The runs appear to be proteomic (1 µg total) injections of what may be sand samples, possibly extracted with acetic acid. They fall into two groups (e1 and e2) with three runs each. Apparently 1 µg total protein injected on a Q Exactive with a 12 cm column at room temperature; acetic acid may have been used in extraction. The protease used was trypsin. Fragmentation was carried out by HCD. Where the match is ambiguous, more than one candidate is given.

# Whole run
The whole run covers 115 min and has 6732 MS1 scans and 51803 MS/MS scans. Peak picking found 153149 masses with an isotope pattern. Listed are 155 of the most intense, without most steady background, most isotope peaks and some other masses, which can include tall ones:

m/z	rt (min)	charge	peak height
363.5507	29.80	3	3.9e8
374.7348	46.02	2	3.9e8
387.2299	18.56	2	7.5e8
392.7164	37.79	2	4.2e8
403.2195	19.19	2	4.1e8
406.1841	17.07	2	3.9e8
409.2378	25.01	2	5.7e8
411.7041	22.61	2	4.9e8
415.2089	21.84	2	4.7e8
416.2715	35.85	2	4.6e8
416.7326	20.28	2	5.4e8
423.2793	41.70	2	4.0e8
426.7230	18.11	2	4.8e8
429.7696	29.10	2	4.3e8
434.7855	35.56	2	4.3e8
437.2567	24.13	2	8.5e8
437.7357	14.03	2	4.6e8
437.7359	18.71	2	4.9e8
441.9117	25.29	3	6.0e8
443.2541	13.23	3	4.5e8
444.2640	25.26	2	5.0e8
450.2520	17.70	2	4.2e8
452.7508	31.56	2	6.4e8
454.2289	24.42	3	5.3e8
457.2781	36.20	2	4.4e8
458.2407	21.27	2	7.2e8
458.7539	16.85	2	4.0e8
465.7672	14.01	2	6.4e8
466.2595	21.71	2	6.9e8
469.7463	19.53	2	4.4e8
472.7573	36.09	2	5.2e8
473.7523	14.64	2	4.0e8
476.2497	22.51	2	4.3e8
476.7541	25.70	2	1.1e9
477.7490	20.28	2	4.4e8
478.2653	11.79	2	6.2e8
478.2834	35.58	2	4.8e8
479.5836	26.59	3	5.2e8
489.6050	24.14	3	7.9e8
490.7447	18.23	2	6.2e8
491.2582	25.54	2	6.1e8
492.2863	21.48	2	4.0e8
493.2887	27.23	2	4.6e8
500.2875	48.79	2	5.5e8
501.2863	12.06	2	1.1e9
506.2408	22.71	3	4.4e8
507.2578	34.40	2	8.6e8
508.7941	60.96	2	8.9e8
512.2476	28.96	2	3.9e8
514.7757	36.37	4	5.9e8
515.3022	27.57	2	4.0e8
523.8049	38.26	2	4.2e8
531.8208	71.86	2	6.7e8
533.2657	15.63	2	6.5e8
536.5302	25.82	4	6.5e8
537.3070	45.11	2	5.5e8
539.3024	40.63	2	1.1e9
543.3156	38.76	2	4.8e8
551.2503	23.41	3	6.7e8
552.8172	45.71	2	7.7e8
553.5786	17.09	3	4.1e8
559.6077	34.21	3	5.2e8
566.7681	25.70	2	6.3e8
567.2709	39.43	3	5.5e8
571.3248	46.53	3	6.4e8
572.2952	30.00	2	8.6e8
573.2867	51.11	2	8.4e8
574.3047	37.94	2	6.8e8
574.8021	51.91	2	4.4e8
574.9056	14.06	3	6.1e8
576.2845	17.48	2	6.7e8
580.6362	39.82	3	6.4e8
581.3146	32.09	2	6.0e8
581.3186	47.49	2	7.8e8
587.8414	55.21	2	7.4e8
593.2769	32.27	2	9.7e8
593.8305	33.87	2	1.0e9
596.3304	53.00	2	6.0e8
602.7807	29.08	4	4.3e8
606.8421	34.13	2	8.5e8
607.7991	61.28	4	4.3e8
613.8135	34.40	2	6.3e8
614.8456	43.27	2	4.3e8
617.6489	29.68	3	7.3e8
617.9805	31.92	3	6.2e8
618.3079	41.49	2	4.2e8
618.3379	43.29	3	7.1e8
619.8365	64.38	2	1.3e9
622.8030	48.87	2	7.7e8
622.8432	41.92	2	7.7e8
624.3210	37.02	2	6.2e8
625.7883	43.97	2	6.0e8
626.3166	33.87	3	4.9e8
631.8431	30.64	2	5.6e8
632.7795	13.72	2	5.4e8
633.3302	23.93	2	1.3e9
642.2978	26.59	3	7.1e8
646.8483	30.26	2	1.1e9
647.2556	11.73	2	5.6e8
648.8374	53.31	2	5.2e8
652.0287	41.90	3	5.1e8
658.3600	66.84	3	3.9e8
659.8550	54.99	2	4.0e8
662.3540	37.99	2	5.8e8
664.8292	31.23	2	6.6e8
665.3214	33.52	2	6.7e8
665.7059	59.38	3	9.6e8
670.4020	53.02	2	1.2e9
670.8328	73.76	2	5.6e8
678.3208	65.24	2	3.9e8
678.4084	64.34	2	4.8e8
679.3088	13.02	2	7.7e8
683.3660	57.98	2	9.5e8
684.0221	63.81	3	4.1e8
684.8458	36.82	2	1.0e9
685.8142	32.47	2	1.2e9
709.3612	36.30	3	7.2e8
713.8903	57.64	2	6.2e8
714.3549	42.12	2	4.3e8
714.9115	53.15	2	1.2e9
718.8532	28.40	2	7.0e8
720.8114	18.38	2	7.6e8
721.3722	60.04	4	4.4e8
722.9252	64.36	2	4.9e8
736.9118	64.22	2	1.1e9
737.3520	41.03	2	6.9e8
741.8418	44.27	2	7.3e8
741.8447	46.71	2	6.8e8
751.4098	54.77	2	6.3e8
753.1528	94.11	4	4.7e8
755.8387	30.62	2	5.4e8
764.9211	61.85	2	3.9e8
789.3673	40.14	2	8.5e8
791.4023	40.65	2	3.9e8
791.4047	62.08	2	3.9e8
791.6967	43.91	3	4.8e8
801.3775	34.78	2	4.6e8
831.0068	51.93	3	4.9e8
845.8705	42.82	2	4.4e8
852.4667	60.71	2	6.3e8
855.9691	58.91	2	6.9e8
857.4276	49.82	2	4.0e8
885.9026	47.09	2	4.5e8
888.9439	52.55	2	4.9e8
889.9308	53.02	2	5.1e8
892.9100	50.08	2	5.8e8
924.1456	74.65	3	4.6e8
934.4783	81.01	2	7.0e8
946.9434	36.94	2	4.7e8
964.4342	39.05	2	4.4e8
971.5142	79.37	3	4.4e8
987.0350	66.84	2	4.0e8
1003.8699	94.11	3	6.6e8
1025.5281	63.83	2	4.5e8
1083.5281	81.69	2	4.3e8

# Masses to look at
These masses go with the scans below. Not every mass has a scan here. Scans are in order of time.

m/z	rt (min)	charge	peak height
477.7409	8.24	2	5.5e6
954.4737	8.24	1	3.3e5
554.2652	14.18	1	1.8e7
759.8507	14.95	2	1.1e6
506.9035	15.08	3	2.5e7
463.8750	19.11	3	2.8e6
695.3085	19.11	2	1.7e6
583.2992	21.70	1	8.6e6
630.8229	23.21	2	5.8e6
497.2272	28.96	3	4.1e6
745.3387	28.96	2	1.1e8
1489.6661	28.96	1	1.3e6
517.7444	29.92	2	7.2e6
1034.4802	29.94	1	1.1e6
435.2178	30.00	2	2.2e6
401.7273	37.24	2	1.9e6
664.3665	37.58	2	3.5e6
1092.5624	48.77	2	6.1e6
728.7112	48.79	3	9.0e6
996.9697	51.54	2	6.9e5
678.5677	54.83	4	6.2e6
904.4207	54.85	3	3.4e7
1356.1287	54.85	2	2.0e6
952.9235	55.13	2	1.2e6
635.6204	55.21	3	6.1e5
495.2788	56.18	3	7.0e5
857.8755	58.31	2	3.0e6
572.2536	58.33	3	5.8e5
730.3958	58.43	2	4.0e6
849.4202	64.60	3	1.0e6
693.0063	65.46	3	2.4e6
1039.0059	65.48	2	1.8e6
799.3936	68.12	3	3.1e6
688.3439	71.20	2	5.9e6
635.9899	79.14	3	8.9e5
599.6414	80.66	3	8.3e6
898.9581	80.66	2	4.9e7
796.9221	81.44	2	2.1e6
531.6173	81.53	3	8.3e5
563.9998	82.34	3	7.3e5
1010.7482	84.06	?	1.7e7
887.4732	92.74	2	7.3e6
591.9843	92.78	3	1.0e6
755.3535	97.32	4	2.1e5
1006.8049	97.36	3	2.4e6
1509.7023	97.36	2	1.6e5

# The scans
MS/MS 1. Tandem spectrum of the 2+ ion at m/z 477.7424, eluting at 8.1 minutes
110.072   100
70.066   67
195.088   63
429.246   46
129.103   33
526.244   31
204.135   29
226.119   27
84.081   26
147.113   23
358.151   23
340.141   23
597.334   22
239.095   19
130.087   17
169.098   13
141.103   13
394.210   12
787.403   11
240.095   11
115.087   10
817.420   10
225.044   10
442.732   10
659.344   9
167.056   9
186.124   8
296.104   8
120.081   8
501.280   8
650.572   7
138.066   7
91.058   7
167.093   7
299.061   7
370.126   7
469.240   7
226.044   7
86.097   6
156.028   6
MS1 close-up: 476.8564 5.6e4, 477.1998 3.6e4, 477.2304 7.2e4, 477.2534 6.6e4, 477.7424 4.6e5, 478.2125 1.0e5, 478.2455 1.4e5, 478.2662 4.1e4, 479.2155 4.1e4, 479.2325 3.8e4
Assignment: HGYPAPQGK
Assignment confidence: 99%
Peak assignments:
110.072,imm. H
70.066,imm. P
195.088,b(2)
429.246,y(4)
129.103,y(1)-H2O
526.244,b(5)
204.135,y(2)
226.119,int. PQ
84.081,imm. K-NH3
147.113,y(1)
358.151,b(3)
340.141,b(3)-H2O
597.334,y(6)
130.087,y(1)-NH3
169.098,int. PA
141.103,int. PA-CO
394.210,int. PAPQ
817.420,y(8)
186.124,y(2)-H2O
167.093,a(2)

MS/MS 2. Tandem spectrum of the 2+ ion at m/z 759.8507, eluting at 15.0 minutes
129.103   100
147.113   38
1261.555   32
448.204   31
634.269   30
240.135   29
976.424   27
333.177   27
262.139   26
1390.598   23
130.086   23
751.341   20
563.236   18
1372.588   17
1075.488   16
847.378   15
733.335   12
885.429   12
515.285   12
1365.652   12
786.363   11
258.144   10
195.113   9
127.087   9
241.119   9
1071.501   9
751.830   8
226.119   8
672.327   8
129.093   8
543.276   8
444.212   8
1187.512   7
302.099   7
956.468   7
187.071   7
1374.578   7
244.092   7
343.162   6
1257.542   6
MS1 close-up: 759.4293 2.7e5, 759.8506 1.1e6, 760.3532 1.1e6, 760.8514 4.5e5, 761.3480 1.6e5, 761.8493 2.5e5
Assignment: KEGEVENVADDADK
Assignment confidence: 99%
Peak assignments:
129.103,y(1)-H2O
147.113,y(1)
1261.555,y(12)
448.204,y(4)
634.269,y(6)
240.135,b(2)-H2O
976.424,y(9)
333.177,y(3)
262.139,y(2)
1390.598,y(13)
130.086,y(1)-NH3
751.341,precursor-NH3^2
563.236,y(5)
1372.588,b(13)
1075.488,y(10)
847.378,y(8)
733.335,y(7)
885.429,b(8)
515.285,a(5)
786.363,b(7)
258.144,b(2)
241.119,b(2)-NH3
1071.501,b(10)
672.327,b(6)
543.276,b(5)
444.212,b(4)
1187.512,y(11)-NH3
302.099,int. ADD
956.468,b(9)
187.071,int. EG
244.092,int. EN
343.162,int. VEN

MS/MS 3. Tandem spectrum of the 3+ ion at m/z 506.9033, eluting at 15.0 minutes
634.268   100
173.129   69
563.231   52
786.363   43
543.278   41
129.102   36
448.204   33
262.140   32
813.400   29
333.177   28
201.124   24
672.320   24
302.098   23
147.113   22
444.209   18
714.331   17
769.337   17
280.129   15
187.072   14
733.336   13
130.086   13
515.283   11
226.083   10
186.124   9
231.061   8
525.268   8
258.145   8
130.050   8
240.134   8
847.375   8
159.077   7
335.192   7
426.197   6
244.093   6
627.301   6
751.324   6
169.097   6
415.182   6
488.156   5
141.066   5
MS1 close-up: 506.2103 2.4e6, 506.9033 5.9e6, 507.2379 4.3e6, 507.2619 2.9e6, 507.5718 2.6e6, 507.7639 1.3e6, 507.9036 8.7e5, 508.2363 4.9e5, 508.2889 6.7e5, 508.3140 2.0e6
Same neutral mass as scan 2, at another charge and at about the same time. Recurring here: that scan's y(1), y(2), y(3), y(4), y(5), y(6), y(7) and y(8).
Assignment: KEGEVENVADDADK
Assignment confidence: 99%
Peak assignments:
634.268,y(6)
563.231,y(5)
786.363,b(7)
543.278,b(5)
129.102,y(1)-H2O
448.204,y(4)
262.140,y(2)
333.177,y(3)
672.320,b(6)
302.098,int. ADD
147.113,y(1)
444.209,b(4)
769.337,b(7)-NH3
187.072,int. EG
733.336,y(7)
130.086,y(1)-NH3
515.283,a(5)
226.083,int. EN-H2O
231.061,int. DD
525.268,b(5)-H2O
258.145,b(2)
240.134,b(2)-H2O
847.375,y(8)
159.077,int. EG-CO
426.197,b(4)-H2O
244.093,int. EN
415.182,int. EGEV
Probable co-eluting peptide: TVVSYETSK [z=2] - b(2) 201.124, y(3) 335.192, y(5) 627.301, y(6) 714.331, y(7) 813.400

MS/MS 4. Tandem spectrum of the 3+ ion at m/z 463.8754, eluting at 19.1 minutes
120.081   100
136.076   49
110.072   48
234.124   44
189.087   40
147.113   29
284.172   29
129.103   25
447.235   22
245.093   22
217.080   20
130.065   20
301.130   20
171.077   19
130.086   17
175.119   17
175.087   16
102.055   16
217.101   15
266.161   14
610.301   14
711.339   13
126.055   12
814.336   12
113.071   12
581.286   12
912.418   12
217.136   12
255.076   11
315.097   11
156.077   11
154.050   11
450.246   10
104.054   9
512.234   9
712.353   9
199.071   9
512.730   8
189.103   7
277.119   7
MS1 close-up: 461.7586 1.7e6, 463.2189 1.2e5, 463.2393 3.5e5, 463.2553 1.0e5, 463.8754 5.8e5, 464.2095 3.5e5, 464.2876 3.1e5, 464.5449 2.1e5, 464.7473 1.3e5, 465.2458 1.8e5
Assignment: NFSESNTYYHK
Assignment confidence: 99%
Peak assignments:
120.081,imm. F
136.076,imm. Y
110.072,imm. H
234.124,a(2)
189.087,int. SE-CO
147.113,y(1)
284.172,y(2)
129.103,y(1)-H2O
447.235,y(3)
245.093,b(2)-NH3
217.080,int. SE
301.130,int. YH
130.086,y(1)-NH3
102.055,imm. E
266.161,y(2)-H2O
610.301,y(4)
711.339,y(5)
912.418,y(7)
512.234,y(8)-H2O^2
199.071,int. SE-H2O

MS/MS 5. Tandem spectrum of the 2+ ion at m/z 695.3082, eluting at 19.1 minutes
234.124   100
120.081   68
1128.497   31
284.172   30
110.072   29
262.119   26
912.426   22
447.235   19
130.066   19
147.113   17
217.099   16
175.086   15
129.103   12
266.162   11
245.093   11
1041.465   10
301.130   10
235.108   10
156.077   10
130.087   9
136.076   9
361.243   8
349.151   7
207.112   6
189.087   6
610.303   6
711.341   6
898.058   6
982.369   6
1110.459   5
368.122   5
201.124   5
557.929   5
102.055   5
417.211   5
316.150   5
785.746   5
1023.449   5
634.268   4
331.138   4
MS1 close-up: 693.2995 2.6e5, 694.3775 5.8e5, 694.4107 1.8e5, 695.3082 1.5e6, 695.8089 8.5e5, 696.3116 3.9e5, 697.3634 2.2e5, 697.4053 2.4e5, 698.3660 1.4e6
The same neutral mass as scan 4, at another charge and at about the same time. Shared peaks include scan 4's y(1), y(2), y(3), y(4), y(5) and y(7).
Assignment: NFSESNTYYHK
Assignment confidence: 99%
Peak assignments:
234.124,a(2)
120.081,imm. F
1128.497,y(9)
284.172,y(2)
110.072,imm. H
262.119,b(2)
912.426,y(7)
447.235,y(3)
147.113,y(1)
217.099,int. FS-H2O
129.103,y(1)-H2O
266.162,y(2)-H2O
245.093,b(2)-NH3
1041.465,y(8)
301.130,int. YH
235.108,int. FS
130.087,y(1)-NH3
136.076,imm. Y
349.151,b(3)
207.112,int. FS-CO
610.303,y(4)
711.341,y(5)
102.055,imm. E
1023.449,y(8)-H2O
331.138,b(3)-H2O

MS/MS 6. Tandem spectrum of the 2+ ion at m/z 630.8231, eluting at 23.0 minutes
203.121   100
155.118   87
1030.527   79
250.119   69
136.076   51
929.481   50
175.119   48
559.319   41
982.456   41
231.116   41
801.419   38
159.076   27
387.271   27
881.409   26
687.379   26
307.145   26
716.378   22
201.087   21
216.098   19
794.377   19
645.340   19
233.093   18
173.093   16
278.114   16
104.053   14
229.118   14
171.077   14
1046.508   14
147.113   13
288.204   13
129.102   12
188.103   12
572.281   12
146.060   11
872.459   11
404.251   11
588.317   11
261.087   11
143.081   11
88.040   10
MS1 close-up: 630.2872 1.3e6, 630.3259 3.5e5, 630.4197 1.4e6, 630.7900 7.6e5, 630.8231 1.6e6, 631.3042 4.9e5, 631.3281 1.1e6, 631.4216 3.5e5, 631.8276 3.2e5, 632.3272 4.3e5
Assignment: VMTGANQGDVLR
Assignment confidence: 99%
Peak assignments:
203.121,a(2)
1030.527,y(10)
929.481,y(9)
175.119,y(1)
559.319,y(5)
231.116,b(2)
801.419,y(7)
159.076,int. TG
387.271,y(3)
687.379,y(6)
233.093,int. MT
104.053,imm. M
288.204,y(2)
572.281,y(11)-H2O^2
872.459,y(8)
88.040,imm. D
Probable co-eluting peptide: NTGC[Carbamidomethyl]LAGPAIC[Carbamidomethyl]K [z=2] - y(1) 147.113, b(2) 216.098, y(2) 307.145, y(5) 588.317, y(6) 645.340, y(7) 716.378, y(10) 1046.508

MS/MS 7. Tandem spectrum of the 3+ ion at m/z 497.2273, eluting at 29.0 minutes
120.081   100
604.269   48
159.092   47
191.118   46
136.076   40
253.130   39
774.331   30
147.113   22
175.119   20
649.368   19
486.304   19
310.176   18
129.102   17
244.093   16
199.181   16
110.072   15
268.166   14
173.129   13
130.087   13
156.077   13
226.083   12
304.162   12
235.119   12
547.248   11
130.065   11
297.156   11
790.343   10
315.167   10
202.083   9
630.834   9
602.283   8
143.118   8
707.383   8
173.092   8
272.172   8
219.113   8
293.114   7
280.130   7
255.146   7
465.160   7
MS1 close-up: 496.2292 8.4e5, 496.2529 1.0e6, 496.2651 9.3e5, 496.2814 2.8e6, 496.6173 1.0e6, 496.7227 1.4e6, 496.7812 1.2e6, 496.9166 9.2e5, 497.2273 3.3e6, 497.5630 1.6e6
Assignment: NSLAANEWGNEER
Assignment confidence: 99%
Peak assignments:
604.269,y(5)
159.092,imm. W
175.119,y(1)
304.162,y(2)
547.248,y(4)
297.156,b(3)-H2O
790.343,y(6)
315.167,b(3)
202.083,b(2)

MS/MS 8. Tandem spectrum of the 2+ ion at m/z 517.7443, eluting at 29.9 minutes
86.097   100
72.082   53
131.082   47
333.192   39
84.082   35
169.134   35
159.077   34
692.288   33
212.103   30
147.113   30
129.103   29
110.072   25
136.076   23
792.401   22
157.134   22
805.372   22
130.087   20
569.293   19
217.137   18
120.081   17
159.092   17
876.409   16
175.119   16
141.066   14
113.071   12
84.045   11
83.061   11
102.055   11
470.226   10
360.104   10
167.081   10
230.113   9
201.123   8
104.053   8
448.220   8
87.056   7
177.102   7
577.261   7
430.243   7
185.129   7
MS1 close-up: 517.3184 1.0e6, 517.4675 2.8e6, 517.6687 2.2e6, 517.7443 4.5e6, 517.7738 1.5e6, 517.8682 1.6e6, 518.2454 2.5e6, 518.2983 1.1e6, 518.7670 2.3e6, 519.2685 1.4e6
Assignment: ASALDEDWK
Assignment confidence: 99%
Peak assignments:
86.097,imm. L/I
131.082,a(2)
333.192,y(2)
84.082,imm. K-NH3
159.077,b(2)
692.288,y(5)
212.103,b(3)-H2O
147.113,y(1)
129.103,y(1)-H2O
157.134,int. AL-CO
805.372,y(6)
130.087,y(1)-NH3
159.092,imm. W
876.409,y(7)
141.066,b(2)-H2O
84.045,imm. E-H2O
102.055,imm. E
360.104,int. DED
230.113,b(3)
448.220,y(3)
577.261,y(4)
185.129,int. AL

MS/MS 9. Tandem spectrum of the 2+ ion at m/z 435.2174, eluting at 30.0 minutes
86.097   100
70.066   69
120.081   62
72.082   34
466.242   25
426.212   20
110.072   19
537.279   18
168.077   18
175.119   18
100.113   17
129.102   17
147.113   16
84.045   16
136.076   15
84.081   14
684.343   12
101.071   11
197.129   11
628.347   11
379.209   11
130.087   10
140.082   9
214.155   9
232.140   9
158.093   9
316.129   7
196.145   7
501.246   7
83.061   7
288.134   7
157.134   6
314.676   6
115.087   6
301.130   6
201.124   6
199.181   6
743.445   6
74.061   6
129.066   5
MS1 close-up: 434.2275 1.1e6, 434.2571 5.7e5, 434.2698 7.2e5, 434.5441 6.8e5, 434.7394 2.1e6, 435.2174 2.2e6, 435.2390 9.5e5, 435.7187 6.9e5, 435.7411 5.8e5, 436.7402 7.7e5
Assignment: QGFASFGR
Assignment confidence: 99%
Peak assignments:
120.081,imm. F
466.242,y(4)
426.212,precursor-H2O^2
537.279,y(5)
168.077,b(2)-H2O
175.119,y(1)
84.045,imm. Q-NH3
684.343,y(6)
101.071,a(1)
379.209,y(3)
232.140,y(2)
158.093,a(2)
316.129,b(3)-NH3

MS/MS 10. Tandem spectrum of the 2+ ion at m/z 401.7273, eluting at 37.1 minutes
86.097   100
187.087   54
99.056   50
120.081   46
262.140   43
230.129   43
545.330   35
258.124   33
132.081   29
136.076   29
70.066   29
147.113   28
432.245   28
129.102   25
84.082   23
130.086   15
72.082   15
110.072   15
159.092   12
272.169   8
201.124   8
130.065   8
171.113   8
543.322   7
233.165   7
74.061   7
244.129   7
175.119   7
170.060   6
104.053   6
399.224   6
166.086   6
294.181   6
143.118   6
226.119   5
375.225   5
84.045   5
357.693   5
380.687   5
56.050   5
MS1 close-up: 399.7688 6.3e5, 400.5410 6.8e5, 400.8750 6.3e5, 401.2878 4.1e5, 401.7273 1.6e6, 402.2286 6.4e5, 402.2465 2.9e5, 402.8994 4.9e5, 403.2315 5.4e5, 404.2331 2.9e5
Assignment: AWLGIDK
Assignment confidence: 99%
Peak assignments:
86.097,imm. L/I
262.140,y(2)
230.129,a(2)
545.330,y(5)
258.124,b(2)
147.113,y(1)
432.245,y(4)
129.102,y(1)-H2O
84.082,imm. K-NH3
130.086,y(1)-NH3
159.092,imm. W
171.113,int. LG
244.129,y(2)-H2O
399.224,int. LGID
143.118,int. LG-CO
375.225,y(3)
357.693,y(6)-NH3^2

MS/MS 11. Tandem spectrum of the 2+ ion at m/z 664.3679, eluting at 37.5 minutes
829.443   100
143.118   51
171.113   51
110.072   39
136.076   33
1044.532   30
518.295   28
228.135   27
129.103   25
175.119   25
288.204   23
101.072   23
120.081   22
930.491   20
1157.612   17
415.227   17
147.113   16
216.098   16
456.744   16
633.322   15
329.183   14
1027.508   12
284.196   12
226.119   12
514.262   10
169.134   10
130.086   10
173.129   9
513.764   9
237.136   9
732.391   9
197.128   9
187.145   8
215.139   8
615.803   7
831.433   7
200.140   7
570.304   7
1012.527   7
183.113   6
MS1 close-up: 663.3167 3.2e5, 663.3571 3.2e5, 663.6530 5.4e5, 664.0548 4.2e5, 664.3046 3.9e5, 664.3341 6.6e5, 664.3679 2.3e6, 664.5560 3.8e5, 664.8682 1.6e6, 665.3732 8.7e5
Assignment: AVLNTPVDTEIR
Assignment confidence: 99%
Peak assignments:
829.443,y(7)
143.118,a(2)
171.113,b(2)
1044.532,y(9)
518.295,y(4)
228.135,int. LN
175.119,y(1)
288.204,y(2)
930.491,y(8)
1157.612,y(10)
415.227,y(7)^2
216.098,int. NT
456.744,y(8)-H2O^2
633.322,y(5)
329.183,int. LNT
1027.508,y(9)-NH3
284.196,b(3)
514.262,y(9)-NH3^2
169.134,int. PV-CO
513.764,y(9)-H2O^2
732.391,y(6)
197.128,int. PV
200.140,int. LN-CO
570.304,y(10)-H2O^2

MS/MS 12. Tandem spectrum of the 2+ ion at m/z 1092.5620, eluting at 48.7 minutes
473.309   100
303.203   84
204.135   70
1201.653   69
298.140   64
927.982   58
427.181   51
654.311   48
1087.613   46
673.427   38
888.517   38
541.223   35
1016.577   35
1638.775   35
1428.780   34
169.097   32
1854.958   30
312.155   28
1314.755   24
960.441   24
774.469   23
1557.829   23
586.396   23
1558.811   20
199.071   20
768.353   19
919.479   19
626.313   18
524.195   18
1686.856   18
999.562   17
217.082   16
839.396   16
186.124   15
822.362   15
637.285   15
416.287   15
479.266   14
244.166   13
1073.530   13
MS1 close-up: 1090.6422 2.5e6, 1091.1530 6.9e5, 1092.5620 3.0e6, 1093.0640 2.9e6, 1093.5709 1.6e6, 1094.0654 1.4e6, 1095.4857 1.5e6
Assignment: DTLPAEENLNAQNTSIGIVGK
Assignment confidence: 99%
Peak assignments:
473.309,y(5)
303.203,y(3)
204.135,y(2)
1201.653,y(12)
298.140,int. PAE
927.982,y(18)^2
427.181,int. PAEE
654.311,int. PAEENL
1087.613,y(11)
673.427,y(7)
888.517,y(9)
541.223,int. PAEEN
1016.577,y(10)
1428.780,y(14)
169.097,int. PA
1854.958,y(18)
312.155,b(3)-H2O
774.469,y(8)
1557.829,y(15)
586.396,y(6)
199.071,b(2)-H2O
919.479,y(18)-NH3^2
1686.856,y(16)
217.082,b(2)
186.124,y(2)-H2O
416.287,y(4)

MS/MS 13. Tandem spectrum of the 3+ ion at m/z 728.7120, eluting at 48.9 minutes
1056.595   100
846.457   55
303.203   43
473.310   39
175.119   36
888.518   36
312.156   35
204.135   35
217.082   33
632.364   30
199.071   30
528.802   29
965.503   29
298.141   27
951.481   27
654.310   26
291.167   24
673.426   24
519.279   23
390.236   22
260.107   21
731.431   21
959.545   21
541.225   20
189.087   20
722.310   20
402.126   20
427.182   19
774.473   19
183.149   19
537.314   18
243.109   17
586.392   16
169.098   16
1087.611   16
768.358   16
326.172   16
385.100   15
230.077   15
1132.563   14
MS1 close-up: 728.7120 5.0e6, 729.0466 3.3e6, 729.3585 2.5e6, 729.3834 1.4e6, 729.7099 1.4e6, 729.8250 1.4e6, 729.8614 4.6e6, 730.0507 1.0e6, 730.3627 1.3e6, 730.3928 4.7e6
Same neutral mass as scan 12, in a different charge state and at about the same time. The peaks in common include that scan's y(2), y(3), y(5), y(6), y(7), y(8), y(9) and y(11).
Assignment: DTLPAEENLNAQNTSIGIVGK
Assignment confidence: 90%
Peak assignments:
303.203,y(3)
473.310,y(5)
888.518,y(9)
312.156,b(3)-H2O
204.135,y(2)
217.082,b(2)
199.071,b(2)-H2O
298.141,int. PAE
654.310,int. PAEENL
673.426,y(7)
541.225,int. PAEEN
189.087,a(2)
427.182,int. PAEE
774.473,y(8)
586.392,y(6)
1087.611,y(11)
Probable co-eluting peptide: GDNDPIDVIEVGSK [z=2] - y(3) 291.167, y(4) 390.236, b(4) 402.126, y(5) 519.279, y(6) 632.364, y(7) 731.431, y(8) 846.457, y(9) 959.545, y(10) 1056.595

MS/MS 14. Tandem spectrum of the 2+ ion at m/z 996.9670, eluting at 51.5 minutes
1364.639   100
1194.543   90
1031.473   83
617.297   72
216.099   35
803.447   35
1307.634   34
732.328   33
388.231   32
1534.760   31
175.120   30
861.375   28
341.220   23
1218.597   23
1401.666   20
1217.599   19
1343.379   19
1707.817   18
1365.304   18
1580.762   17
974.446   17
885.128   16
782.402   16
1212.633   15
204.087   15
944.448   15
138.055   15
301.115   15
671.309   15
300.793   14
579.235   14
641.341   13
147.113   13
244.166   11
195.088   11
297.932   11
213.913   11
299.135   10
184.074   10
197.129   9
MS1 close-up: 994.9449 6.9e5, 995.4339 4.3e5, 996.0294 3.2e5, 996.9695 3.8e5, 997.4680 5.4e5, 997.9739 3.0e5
Assignment: SAGAGDGLGLYGLEDGGDVNR
Assignment confidence: 99%
Peak assignments:
1364.639,y(13)
1194.543,y(11)
1031.473,y(10)
617.297,y(6)
216.099,b(3)
1307.634,y(12)
732.328,y(7)
388.231,y(3)
1534.760,y(15)
175.120,y(1)
861.375,y(8)
341.220,int. GLGL
974.446,y(9)
944.448,b(11)-H2O
301.115,int. GAGD

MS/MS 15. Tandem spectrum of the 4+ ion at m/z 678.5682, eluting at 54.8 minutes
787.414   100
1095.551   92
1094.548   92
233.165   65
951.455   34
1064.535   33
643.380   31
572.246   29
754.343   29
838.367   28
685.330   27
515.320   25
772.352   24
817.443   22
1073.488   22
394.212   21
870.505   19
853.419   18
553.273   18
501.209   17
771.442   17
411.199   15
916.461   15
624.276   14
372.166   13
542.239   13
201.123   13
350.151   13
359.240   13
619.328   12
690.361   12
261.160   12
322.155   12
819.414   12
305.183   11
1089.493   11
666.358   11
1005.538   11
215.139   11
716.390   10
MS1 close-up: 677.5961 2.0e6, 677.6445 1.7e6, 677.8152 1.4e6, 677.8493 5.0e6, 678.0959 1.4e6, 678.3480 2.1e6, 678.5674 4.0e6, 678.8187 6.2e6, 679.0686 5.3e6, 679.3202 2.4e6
Assignment: AYHEALSVSDITNSC[Carbamidomethyl]FEPANQMVK
Assignment confidence: 90%
Peak assignments:
787.414,y(7)
572.246,b(5)
754.343,b(7)-H2O
685.330,b(6)
1073.488,b(10)
394.212,y(7)^2
853.419,b(8)-H2O
501.209,b(4)
411.199,int. PANQ
916.461,y(8)
372.166,b(3)
542.239,int. PANQM
619.328,y(5)
690.361,y(6)

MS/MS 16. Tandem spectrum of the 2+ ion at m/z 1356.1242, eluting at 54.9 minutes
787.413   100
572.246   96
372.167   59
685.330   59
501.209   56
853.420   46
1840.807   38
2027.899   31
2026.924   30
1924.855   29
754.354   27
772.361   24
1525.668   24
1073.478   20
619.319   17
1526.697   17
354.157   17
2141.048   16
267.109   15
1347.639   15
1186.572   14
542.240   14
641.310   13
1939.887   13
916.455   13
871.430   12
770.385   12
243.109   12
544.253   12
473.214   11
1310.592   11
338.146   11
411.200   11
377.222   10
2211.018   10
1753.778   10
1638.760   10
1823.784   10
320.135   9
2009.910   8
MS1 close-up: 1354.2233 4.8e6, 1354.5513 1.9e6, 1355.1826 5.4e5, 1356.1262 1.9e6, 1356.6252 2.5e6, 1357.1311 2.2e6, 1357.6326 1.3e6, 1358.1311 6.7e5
The same neutral mass as scan 15, in a different charge state and at about the same time. Shared peaks include scan 15's b(3), b(4), b(5), b(6), b(10), y(5), y(7) and y(8).
Assignment: AYHEALSVSDITNSC[Carbamidomethyl]FEPANQMVK
Assignment confidence: 99%
Peak assignments:
787.413,y(7)
572.246,b(5)
372.167,b(3)
685.330,b(6)
501.209,b(4)
853.420,b(8)-H2O
1840.807,y(16)
2026.924,y(18)
1924.855,b(17)
754.354,b(7)-H2O
772.361,b(7)
1525.668,y(13)
1073.478,b(10)
619.319,y(5)
354.157,b(3)-H2O
267.109,int. HE
1186.572,b(11)
542.240,int. PANQM
641.310,int. PANQMV
1939.887,y(17)
916.455,y(8)
871.430,b(8)
770.385,y(7)-NH3
243.109,int. NQ
544.253,a(5)
473.214,a(4)
1310.592,y(11)
338.146,int. HEA
411.200,int. PANQ
377.222,y(3)
2211.018,y(20)
1753.778,y(15)
1638.760,y(14)
1823.784,y(16)-NH3
320.135,int. HEA-H2O
2009.910,y(18)-NH3

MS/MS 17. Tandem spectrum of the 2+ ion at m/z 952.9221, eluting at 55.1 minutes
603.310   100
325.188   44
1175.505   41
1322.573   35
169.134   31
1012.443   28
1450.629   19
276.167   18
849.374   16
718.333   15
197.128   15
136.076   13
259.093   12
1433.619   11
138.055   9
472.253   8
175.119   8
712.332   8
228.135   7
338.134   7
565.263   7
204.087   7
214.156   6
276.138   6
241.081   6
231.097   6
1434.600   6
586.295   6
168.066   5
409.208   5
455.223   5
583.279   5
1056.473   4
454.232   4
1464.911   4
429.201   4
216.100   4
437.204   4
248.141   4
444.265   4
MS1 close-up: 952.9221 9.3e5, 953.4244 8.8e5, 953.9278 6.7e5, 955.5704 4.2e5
Assignment: EEPVQFYYMDPTETR
Assignment confidence: 99%
Peak assignments:
603.310,y(5)
325.188,int. PVQ
1175.505,y(9)
1322.573,y(10)
169.134,int. PV-CO
1012.443,y(8)
1450.629,y(11)
276.167,y(2)
849.374,y(7)
718.333,y(6)
197.128,int. PV
136.076,imm. Y
259.093,b(2)
1433.619,y(11)-NH3
472.253,int. PVQF
175.119,y(1)
712.332,b(6)-H2O
228.135,int. VQ
338.134,b(3)-H2O
565.263,b(5)-H2O
241.081,b(2)-H2O
231.097,a(2)
583.279,b(5)
1056.473,b(8)
454.232,int. EPVQ
429.201,int. PTET
437.204,b(4)-H2O

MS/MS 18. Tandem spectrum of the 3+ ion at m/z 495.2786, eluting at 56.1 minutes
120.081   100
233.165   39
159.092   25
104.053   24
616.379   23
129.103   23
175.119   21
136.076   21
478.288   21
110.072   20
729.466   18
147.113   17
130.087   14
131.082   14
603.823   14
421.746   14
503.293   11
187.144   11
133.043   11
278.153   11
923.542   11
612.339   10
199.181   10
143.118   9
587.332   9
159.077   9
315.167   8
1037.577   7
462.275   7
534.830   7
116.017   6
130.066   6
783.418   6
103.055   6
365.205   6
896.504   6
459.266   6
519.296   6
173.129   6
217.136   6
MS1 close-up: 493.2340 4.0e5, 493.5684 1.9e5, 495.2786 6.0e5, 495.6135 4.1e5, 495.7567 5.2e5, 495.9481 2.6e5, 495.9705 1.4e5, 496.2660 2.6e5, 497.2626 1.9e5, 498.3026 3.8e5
Assignment: FIWNGHLLSQIR
Assignment confidence: 99%
Peak assignments:
120.081,imm. F
233.165,a(2)
159.092,imm. W
616.379,y(5)
175.119,y(1)
110.072,imm. H
729.466,y(6)
603.823,y(10)-NH3^2
503.293,y(4)
923.542,y(8)
612.339,y(10)^2
1037.577,y(9)
462.275,y(8)^2
519.296,y(9)^2

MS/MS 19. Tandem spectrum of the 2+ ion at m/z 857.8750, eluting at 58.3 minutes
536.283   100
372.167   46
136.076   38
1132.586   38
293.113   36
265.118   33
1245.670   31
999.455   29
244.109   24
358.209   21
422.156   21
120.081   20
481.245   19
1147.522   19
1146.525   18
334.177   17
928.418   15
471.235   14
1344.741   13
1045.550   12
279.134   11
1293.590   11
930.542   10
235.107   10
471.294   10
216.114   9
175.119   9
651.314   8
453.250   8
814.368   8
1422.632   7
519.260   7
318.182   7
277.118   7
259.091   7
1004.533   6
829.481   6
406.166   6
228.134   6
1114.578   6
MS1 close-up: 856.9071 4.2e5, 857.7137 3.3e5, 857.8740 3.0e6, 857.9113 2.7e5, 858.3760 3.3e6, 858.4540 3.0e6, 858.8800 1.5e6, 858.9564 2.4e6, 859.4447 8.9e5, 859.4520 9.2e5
Assignment: YEEFFANYDPYTR
Assignment confidence: 99%
Peak assignments:
536.283,y(4)
136.076,imm. Y
293.113,b(2)
265.118,a(2)
999.455,y(8)
422.156,b(3)
120.081,imm. F
1147.522,y(9)+i
1146.525,y(9)
928.418,y(7)
1293.590,y(10)
175.119,y(1)
651.314,y(5)
814.368,y(6)
1422.632,y(11)
519.260,y(4)-NH3
277.118,int. EF
259.091,int. EE
Probable co-eluting peptide: GWQVISDTGTSLIGGPK [z=2] - b(2) 244.109, y(4) 358.209, b(3) 372.167, b(4) 471.235, y(5) 471.294, y(9) 829.481, y(11) 1045.550, y(12) 1132.586, y(13) 1245.670, y(14) 1344.741

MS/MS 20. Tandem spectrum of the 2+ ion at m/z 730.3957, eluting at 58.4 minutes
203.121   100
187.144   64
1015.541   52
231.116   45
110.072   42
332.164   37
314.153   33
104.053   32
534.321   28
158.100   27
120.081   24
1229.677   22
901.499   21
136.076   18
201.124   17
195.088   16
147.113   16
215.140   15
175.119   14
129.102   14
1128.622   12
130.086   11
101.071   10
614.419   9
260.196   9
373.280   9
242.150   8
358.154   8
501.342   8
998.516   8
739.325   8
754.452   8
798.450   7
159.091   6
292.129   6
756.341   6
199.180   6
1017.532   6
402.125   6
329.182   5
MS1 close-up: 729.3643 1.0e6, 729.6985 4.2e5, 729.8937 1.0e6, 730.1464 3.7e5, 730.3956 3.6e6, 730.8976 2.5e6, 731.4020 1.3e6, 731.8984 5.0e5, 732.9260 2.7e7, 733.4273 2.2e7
Assignment: MVTINGDDLQLLK
Assignment confidence: 99%
Peak assignments:
203.121,a(2)
187.144,int. TI-CO
1015.541,y(9)
231.116,b(2)
332.164,b(3)
314.153,b(3)-H2O
104.053,imm. M
1229.677,y(11)
901.499,y(8)
201.124,int. VT
147.113,y(1)
215.140,int. TI
129.102,y(1)-H2O
1128.622,y(10)
130.086,y(1)-NH3
101.071,imm. Q
614.419,y(5)
260.196,y(2)
373.280,y(3)
242.150,int. LQ
501.342,y(4)
998.516,y(9)-NH3
402.125,int. NGDD
329.182,int. TIN

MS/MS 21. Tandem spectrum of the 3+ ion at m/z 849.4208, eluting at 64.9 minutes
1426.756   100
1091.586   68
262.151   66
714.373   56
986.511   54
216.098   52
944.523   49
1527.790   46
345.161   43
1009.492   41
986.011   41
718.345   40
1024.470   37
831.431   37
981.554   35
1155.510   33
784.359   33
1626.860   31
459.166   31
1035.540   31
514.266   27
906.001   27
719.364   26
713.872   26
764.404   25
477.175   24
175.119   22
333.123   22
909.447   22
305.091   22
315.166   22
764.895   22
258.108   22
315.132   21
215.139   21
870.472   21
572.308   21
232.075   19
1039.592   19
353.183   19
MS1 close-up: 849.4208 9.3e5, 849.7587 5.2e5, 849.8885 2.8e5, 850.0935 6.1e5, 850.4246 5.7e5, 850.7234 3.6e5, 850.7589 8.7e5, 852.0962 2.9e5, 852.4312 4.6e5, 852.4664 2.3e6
Assignment: SGC[Carbamidomethyl]TAVC[Carbamidomethyl]AIVTPTHFIIGNLGDSR
Assignment confidence: 99%
Peak assignments:
1426.756,y(13)
1091.586,y(10)
262.151,y(2)
986.511,y(18)^2+i
944.523,y(9)
1527.790,y(14)
345.161,int. C[Carbamidomethyl]AI
986.011,y(18)^2
718.345,y(7)
831.431,y(8)
1626.860,y(15)
459.166,b(5)-H2O
1035.540,y(19)^2
906.001,y(17)^2
713.872,y(13)^2
764.404,y(14)^2
477.175,b(5)
175.119,y(1)
333.123,int. C[Carbamidomethyl]TA
305.091,b(3)
870.472,y(16)^2
232.075,int. C[Carbamidomethyl]A

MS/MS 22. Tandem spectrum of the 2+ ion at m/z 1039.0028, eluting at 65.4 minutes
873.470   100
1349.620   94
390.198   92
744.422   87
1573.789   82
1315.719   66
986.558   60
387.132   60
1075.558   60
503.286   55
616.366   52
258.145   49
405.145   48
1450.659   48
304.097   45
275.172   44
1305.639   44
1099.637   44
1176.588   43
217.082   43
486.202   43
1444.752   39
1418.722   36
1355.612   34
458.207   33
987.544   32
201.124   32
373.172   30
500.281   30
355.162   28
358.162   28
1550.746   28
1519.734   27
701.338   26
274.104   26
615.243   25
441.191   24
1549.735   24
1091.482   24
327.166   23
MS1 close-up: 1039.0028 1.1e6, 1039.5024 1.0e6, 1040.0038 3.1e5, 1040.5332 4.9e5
Assignment: MGDTVEESELIEGALIDQK
Assignment confidence: 99%
Peak assignments:
873.470,y(8)
390.198,y(3)
744.422,y(7)
1573.789,y(14)
1315.719,y(12)
986.558,y(9)
387.132,b(4)-H2O
503.286,y(4)
616.366,y(5)
258.145,y(2)-NH3
405.145,b(4)
304.097,b(3)
275.172,y(2)
1099.637,y(10)
217.082,int. DT
486.202,b(5)-H2O
1444.752,y(13)
201.124,int. TV
373.172,y(3)-NH3
358.162,int. VEE
274.104,int. GDT
615.243,b(6)-H2O

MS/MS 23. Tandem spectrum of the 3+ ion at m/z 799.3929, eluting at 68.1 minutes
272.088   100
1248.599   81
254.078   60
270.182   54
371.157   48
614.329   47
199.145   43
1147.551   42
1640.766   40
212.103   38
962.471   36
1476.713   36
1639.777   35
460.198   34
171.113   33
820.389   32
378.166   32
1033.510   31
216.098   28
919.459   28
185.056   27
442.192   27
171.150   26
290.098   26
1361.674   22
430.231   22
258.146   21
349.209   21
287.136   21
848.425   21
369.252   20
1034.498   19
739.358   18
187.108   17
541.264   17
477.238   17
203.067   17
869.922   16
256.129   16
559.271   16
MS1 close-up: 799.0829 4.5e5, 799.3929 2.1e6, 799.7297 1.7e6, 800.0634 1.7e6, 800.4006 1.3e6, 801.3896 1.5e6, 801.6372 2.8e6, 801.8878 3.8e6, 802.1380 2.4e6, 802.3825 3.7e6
Assignment: DSSVAVVVYDITNANSFHQTTK
Assignment confidence: 90%
Peak assignments:
272.088,b(3)-H2O
1248.599,y(11)
270.182,int. VAV
371.157,b(4)-H2O
614.329,y(5)
199.145,int. VV
1147.551,y(10)
962.471,y(8)
1476.713,y(13)
1639.777,y(14)
460.198,b(5)
171.113,int. VA
820.389,y(14)^2
378.166,int. VYD
1033.510,y(9)
216.098,int. TN
919.459,y(16)^2
185.056,b(2)-H2O
442.192,b(5)-H2O
171.150,int. VV-CO
290.098,b(3)
1361.674,y(12)
258.146,int. SVA
349.209,y(3)
287.136,int. TNA
848.425,y(7)
369.252,int. VAVV
187.108,int. SV
541.264,b(6)-H2O
477.238,int. VVYD
203.067,b(2)
869.922,y(15)^2
559.271,b(6)

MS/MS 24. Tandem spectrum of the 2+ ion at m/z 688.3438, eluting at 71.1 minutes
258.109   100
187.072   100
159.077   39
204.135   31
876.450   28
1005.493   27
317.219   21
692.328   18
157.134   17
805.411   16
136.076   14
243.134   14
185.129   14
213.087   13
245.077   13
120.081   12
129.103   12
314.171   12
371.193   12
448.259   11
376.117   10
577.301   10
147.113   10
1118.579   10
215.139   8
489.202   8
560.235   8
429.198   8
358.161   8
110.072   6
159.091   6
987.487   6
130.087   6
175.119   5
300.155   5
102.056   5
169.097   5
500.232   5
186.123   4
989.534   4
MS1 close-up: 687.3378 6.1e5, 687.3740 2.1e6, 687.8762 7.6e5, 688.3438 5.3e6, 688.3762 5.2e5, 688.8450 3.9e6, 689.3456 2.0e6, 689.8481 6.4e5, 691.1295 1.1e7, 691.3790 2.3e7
Assignment: DAALEAIDEMIGK
Assignment confidence: 99%
Peak assignments:
258.109,b(3)
187.072,b(2)
159.077,a(2)
204.135,y(2)
876.450,y(8)
1005.493,y(9)
317.219,y(3)
692.328,y(6)
157.134,int. AL-CO
805.411,y(7)
243.134,int. LE
185.129,int. AL
245.077,int. DE
129.103,y(1)-H2O
314.171,int. ALE
371.193,b(4)
448.259,y(4)
376.117,int. DEM
577.301,y(5)
147.113,y(1)
1118.579,y(10)
215.139,int. LE-CO
489.202,int. IDEM
429.198,int. EAID
358.161,int. IDE
987.487,y(9)-H2O
130.087,y(1)-NH3
300.155,int. AID
102.056,imm. E
500.232,b(5)
186.123,y(2)-H2O

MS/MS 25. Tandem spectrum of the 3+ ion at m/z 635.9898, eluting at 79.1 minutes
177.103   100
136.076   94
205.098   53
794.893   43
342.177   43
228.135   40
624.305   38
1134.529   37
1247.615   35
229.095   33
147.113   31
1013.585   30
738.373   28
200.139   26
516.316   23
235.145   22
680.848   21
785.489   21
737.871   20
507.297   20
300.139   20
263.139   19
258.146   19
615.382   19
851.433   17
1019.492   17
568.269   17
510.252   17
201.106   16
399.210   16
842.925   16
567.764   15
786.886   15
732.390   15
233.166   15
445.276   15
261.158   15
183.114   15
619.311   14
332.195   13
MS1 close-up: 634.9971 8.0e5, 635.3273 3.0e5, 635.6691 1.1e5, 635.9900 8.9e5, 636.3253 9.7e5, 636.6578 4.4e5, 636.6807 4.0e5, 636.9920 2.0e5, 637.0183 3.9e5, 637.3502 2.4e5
Assignment: GFLNNLIDNVRDEMQK
Assignment confidence: 99%
Peak assignments:
177.103,a(2)
205.098,b(2)
794.893,y(13)^2
342.177,int. LNN
228.135,int. LN
624.305,y(10)^2
1134.529,y(9)
1247.615,y(10)
229.095,int. NN
147.113,y(1)
738.373,y(12)^2+i
200.139,int. LN-CO
680.848,y(11)^2
737.871,y(12)^2
258.146,y(2)-NH3
851.433,y(14)^2
1019.492,y(8)
568.269,y(9)^2+i
510.252,y(8)^2
842.925,y(14)-NH3^2
567.764,y(9)^2
Probable co-eluting peptide: VYAADVLYPMAVVALANK [z=3] - y(2) 261.158, b(2) 263.139, y(3) 332.195, y(4) 445.276, y(5) 516.316, y(6) 615.382, b(6) 619.311, b(7) 732.390, y(8) 785.489, y(10) 1013.585

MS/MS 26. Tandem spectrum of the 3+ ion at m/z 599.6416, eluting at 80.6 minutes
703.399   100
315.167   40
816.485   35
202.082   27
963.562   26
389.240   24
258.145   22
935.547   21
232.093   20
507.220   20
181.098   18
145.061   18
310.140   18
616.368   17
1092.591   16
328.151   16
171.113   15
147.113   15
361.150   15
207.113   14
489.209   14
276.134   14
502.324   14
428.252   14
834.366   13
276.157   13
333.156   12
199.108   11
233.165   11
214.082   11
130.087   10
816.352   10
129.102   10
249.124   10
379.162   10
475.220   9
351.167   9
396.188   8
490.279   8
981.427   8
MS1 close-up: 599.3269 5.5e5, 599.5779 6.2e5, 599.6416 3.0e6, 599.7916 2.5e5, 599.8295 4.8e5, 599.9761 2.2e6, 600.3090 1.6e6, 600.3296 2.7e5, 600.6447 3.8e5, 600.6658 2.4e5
Assignment: SGSFQPTEFLSNLLEK
Assignment confidence: 99%
Peak assignments:
703.399,y(6)
315.167,int. LSN
816.485,y(7)
202.082,int. SN
389.240,y(3)
258.145,y(2)-H2O
232.093,b(3)
507.220,b(5)
181.098,int. PT-H2O
145.061,b(2)
310.140,int. PTE-H2O
616.368,y(5)
1092.591,y(9)
328.151,int. PTE
171.113,int. PT-CO
147.113,y(1)
361.150,b(4)-H2O
489.209,b(5)-H2O
276.134,int. FQ
502.324,y(4)
428.252,int. LSNL
834.366,b(8)
276.157,y(2)
199.108,int. PT
214.082,b(3)-H2O
130.087,y(1)-NH3
816.352,b(8)-H2O
129.102,y(1)-H2O
379.162,b(4)
475.220,int. PTEF
351.167,a(4)
981.427,b(9)

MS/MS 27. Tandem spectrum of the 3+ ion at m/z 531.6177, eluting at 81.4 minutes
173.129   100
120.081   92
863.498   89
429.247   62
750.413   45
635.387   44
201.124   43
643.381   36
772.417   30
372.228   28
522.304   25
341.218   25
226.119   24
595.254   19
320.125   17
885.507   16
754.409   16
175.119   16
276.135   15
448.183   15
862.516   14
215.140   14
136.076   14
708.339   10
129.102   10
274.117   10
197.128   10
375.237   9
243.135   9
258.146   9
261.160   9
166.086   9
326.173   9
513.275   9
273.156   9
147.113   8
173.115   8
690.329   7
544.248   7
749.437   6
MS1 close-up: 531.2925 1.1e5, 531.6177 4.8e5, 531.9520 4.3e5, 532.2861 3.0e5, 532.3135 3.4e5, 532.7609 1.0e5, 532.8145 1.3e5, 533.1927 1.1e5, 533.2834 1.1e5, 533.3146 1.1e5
Assignment: DGFQFLLEITGPQK
Assignment confidence: 99%
Peak assignments:
120.081,imm. F
429.247,y(4)
643.381,y(6)
772.417,y(7)
372.228,y(3)
595.254,b(5)
320.125,b(3)
885.507,y(8)
754.409,y(7)-H2O
448.183,b(4)
708.339,b(6)
129.102,y(1)-H2O
258.146,y(2)-NH3
513.275,y(5)-NH3
147.113,y(1)
690.329,b(6)-H2O

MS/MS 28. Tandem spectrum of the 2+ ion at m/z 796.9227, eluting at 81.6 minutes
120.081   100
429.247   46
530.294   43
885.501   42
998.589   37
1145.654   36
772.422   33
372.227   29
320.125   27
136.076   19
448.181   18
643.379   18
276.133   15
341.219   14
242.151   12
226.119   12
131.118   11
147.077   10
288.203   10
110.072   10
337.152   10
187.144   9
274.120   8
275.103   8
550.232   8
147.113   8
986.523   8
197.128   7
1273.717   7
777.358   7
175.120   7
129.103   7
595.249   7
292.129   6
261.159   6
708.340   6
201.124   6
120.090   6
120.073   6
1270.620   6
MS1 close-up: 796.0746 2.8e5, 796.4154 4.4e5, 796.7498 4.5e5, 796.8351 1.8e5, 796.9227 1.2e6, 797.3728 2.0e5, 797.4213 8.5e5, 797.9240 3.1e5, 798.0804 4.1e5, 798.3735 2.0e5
The same neutral mass as scan 27, at another charge and at about the same time. Recurring here: scan 27's b(5), b(6), y(1), y(3), y(4), y(6), y(7) and y(8).
Assignment: DGFQFLLEITGPQK
Assignment confidence: 99%
Peak assignments:
120.081,imm. F
429.247,y(4)
530.294,y(5)
885.501,y(8)
998.589,y(9)
1145.654,y(10)
772.422,y(7)
372.227,y(3)
320.125,b(3)
448.181,b(4)
643.379,y(6)
276.133,int. FQ
226.119,int. PQ
147.113,y(1)
1273.717,y(11)
129.103,y(1)-H2O
595.249,b(5)
292.129,a(3)
261.159,int. FL
708.340,b(6)

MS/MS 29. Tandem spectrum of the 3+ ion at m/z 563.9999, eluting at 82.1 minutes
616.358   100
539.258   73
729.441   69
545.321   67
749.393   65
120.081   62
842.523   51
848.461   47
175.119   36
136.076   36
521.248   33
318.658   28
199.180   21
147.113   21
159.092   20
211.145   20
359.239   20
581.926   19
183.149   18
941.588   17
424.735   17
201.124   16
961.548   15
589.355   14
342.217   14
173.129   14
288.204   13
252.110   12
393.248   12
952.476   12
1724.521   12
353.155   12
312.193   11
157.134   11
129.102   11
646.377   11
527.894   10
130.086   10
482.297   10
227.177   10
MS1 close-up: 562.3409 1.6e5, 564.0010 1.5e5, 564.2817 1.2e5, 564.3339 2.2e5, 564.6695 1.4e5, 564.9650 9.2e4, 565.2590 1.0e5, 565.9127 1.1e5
Assignment: HNTSVPLVLLAWALR
Assignment confidence: 99%
Peak assignments:
616.358,y(5)
539.258,b(5)
729.441,y(6)
545.321,y(4)
749.393,b(7)
842.523,y(7)
848.461,b(8)
175.119,y(1)
521.248,b(5)-H2O
318.658,b(6)^2
199.180,int. LL-CO
159.092,imm. W
211.145,int. PL
359.239,y(3)
183.149,int. PL-CO
941.588,y(8)
424.735,b(8)^2
961.548,b(9)
342.217,y(3)-NH3
288.204,y(2)
252.110,b(2)
353.155,b(3)
227.177,int. LL

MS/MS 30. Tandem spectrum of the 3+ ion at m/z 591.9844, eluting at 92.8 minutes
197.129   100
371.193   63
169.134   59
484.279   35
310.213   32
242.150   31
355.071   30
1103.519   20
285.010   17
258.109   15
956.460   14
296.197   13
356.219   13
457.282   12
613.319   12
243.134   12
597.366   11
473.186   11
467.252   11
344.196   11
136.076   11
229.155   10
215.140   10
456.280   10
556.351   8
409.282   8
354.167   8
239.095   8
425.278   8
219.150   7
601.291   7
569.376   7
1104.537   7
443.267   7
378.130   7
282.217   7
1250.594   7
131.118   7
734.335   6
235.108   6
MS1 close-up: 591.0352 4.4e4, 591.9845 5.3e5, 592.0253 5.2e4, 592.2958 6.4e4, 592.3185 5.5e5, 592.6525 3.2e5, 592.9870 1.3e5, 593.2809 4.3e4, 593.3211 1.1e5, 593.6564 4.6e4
Assignment: IQEILEDDFFVPVIP
Assignment confidence: 99%
Peak assignments:
371.193,b(3)
484.279,b(4)
310.213,y(3)-H2O
242.150,b(2)
1103.519,b(9)
956.460,b(8)
296.197,int. VPV
356.219,int. EIL
597.366,b(5)
473.186,int. LEDD
467.252,b(4)-NH3
344.196,int. FVP
229.155,y(2)
456.280,a(4)
409.282,int. VPVI
354.167,b(3)-NH3
425.278,y(4)
443.267,int. FVPV
378.130,int. DDF
1250.594,b(10)

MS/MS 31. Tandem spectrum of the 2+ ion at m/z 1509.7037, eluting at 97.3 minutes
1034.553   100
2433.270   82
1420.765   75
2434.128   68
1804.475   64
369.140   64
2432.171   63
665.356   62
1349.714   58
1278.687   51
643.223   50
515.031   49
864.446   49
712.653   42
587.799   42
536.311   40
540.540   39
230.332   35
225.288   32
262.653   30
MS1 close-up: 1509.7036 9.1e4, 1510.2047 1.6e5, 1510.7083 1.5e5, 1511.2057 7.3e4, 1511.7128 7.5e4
Assignment: EEQAEPDGEEDALNAAAMLGIQAEEFLK
Assignment confidence: 90%
Peak assignments:
1034.553,y(9)
1420.765,y(13)
369.140,b(3)-H2O
2432.171,y(23)
665.356,y(5)
1349.714,y(12)
1278.687,y(11)
643.223,int. PDGEED
864.446,y(7)
536.311,y(4)

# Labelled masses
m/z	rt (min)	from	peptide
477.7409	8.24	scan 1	HGYPAPQGK
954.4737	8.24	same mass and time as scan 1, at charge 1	HGYPAPQGK
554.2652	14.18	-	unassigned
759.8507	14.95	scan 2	KEGEVENVADDADK
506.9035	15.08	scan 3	KEGEVENVADDADK
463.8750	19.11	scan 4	NFSESNTYYHK
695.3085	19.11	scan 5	NFSESNTYYHK
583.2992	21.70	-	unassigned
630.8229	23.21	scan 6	VMTGANQGDVLR
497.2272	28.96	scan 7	NSLAANEWGNEER
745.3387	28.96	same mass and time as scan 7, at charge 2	NSLAANEWGNEER
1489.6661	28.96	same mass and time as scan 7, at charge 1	NSLAANEWGNEER
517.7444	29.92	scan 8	ASALDEDWK
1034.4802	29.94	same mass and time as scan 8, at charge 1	ASALDEDWK
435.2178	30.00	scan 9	QGFASFGR
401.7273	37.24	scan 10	AWLGIDK
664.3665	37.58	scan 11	AVLNTPVDTEIR
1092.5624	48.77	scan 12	DTLPAEENLNAQNTSIGIVGK
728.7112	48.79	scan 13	DTLPAEENLNAQNTSIGIVGK
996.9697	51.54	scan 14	SAGAGDGLGLYGLEDGGDVNR
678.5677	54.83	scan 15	AYHEALSVSDITNSC[Carbamidomethyl]FEPANQMVK
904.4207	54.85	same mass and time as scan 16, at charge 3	AYHEALSVSDITNSC[Carbamidomethyl]FEPANQMVK
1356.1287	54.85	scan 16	AYHEALSVSDITNSC[Carbamidomethyl]FEPANQMVK
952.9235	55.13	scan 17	EEPVQFYYMDPTETR
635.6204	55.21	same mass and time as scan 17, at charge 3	EEPVQFYYMDPTETR
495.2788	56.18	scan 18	FIWNGHLLSQIR
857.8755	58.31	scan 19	YEEFFANYDPYTR
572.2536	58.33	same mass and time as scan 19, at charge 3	YEEFFANYDPYTR
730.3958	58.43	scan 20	MVTINGDDLQLLK
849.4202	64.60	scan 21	SGC[Carbamidomethyl]TAVC[Carbamidomethyl]AIVTPTHFIIGNLGDSR
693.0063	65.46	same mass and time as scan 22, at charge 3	MGDTVEESELIEGALIDQK
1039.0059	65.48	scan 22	MGDTVEESELIEGALIDQK
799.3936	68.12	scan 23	DSSVAVVVYDITNANSFHQTTK
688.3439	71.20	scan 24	DAALEAIDEMIGK
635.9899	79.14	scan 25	GFLNNLIDNVRDEMQK
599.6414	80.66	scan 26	SGSFQPTEFLSNLLEK
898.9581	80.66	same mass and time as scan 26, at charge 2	SGSFQPTEFLSNLLEK
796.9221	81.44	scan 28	DGFQFLLEITGPQK
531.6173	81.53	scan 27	DGFQFLLEITGPQK
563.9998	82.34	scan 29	HNTSVPLVLLAWALR
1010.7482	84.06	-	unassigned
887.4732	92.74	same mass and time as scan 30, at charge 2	IQEILEDDFFVPVIP
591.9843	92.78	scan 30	IQEILEDDFFVPVIP
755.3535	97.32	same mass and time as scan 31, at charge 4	EEQAEPDGEEDALNAAAMLGIQAEEFLK
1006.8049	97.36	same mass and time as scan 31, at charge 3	EEQAEPDGEEDALNAAAMLGIQAEEFLK
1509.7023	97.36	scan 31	EEQAEPDGEEDALNAAAMLGIQAEEFLK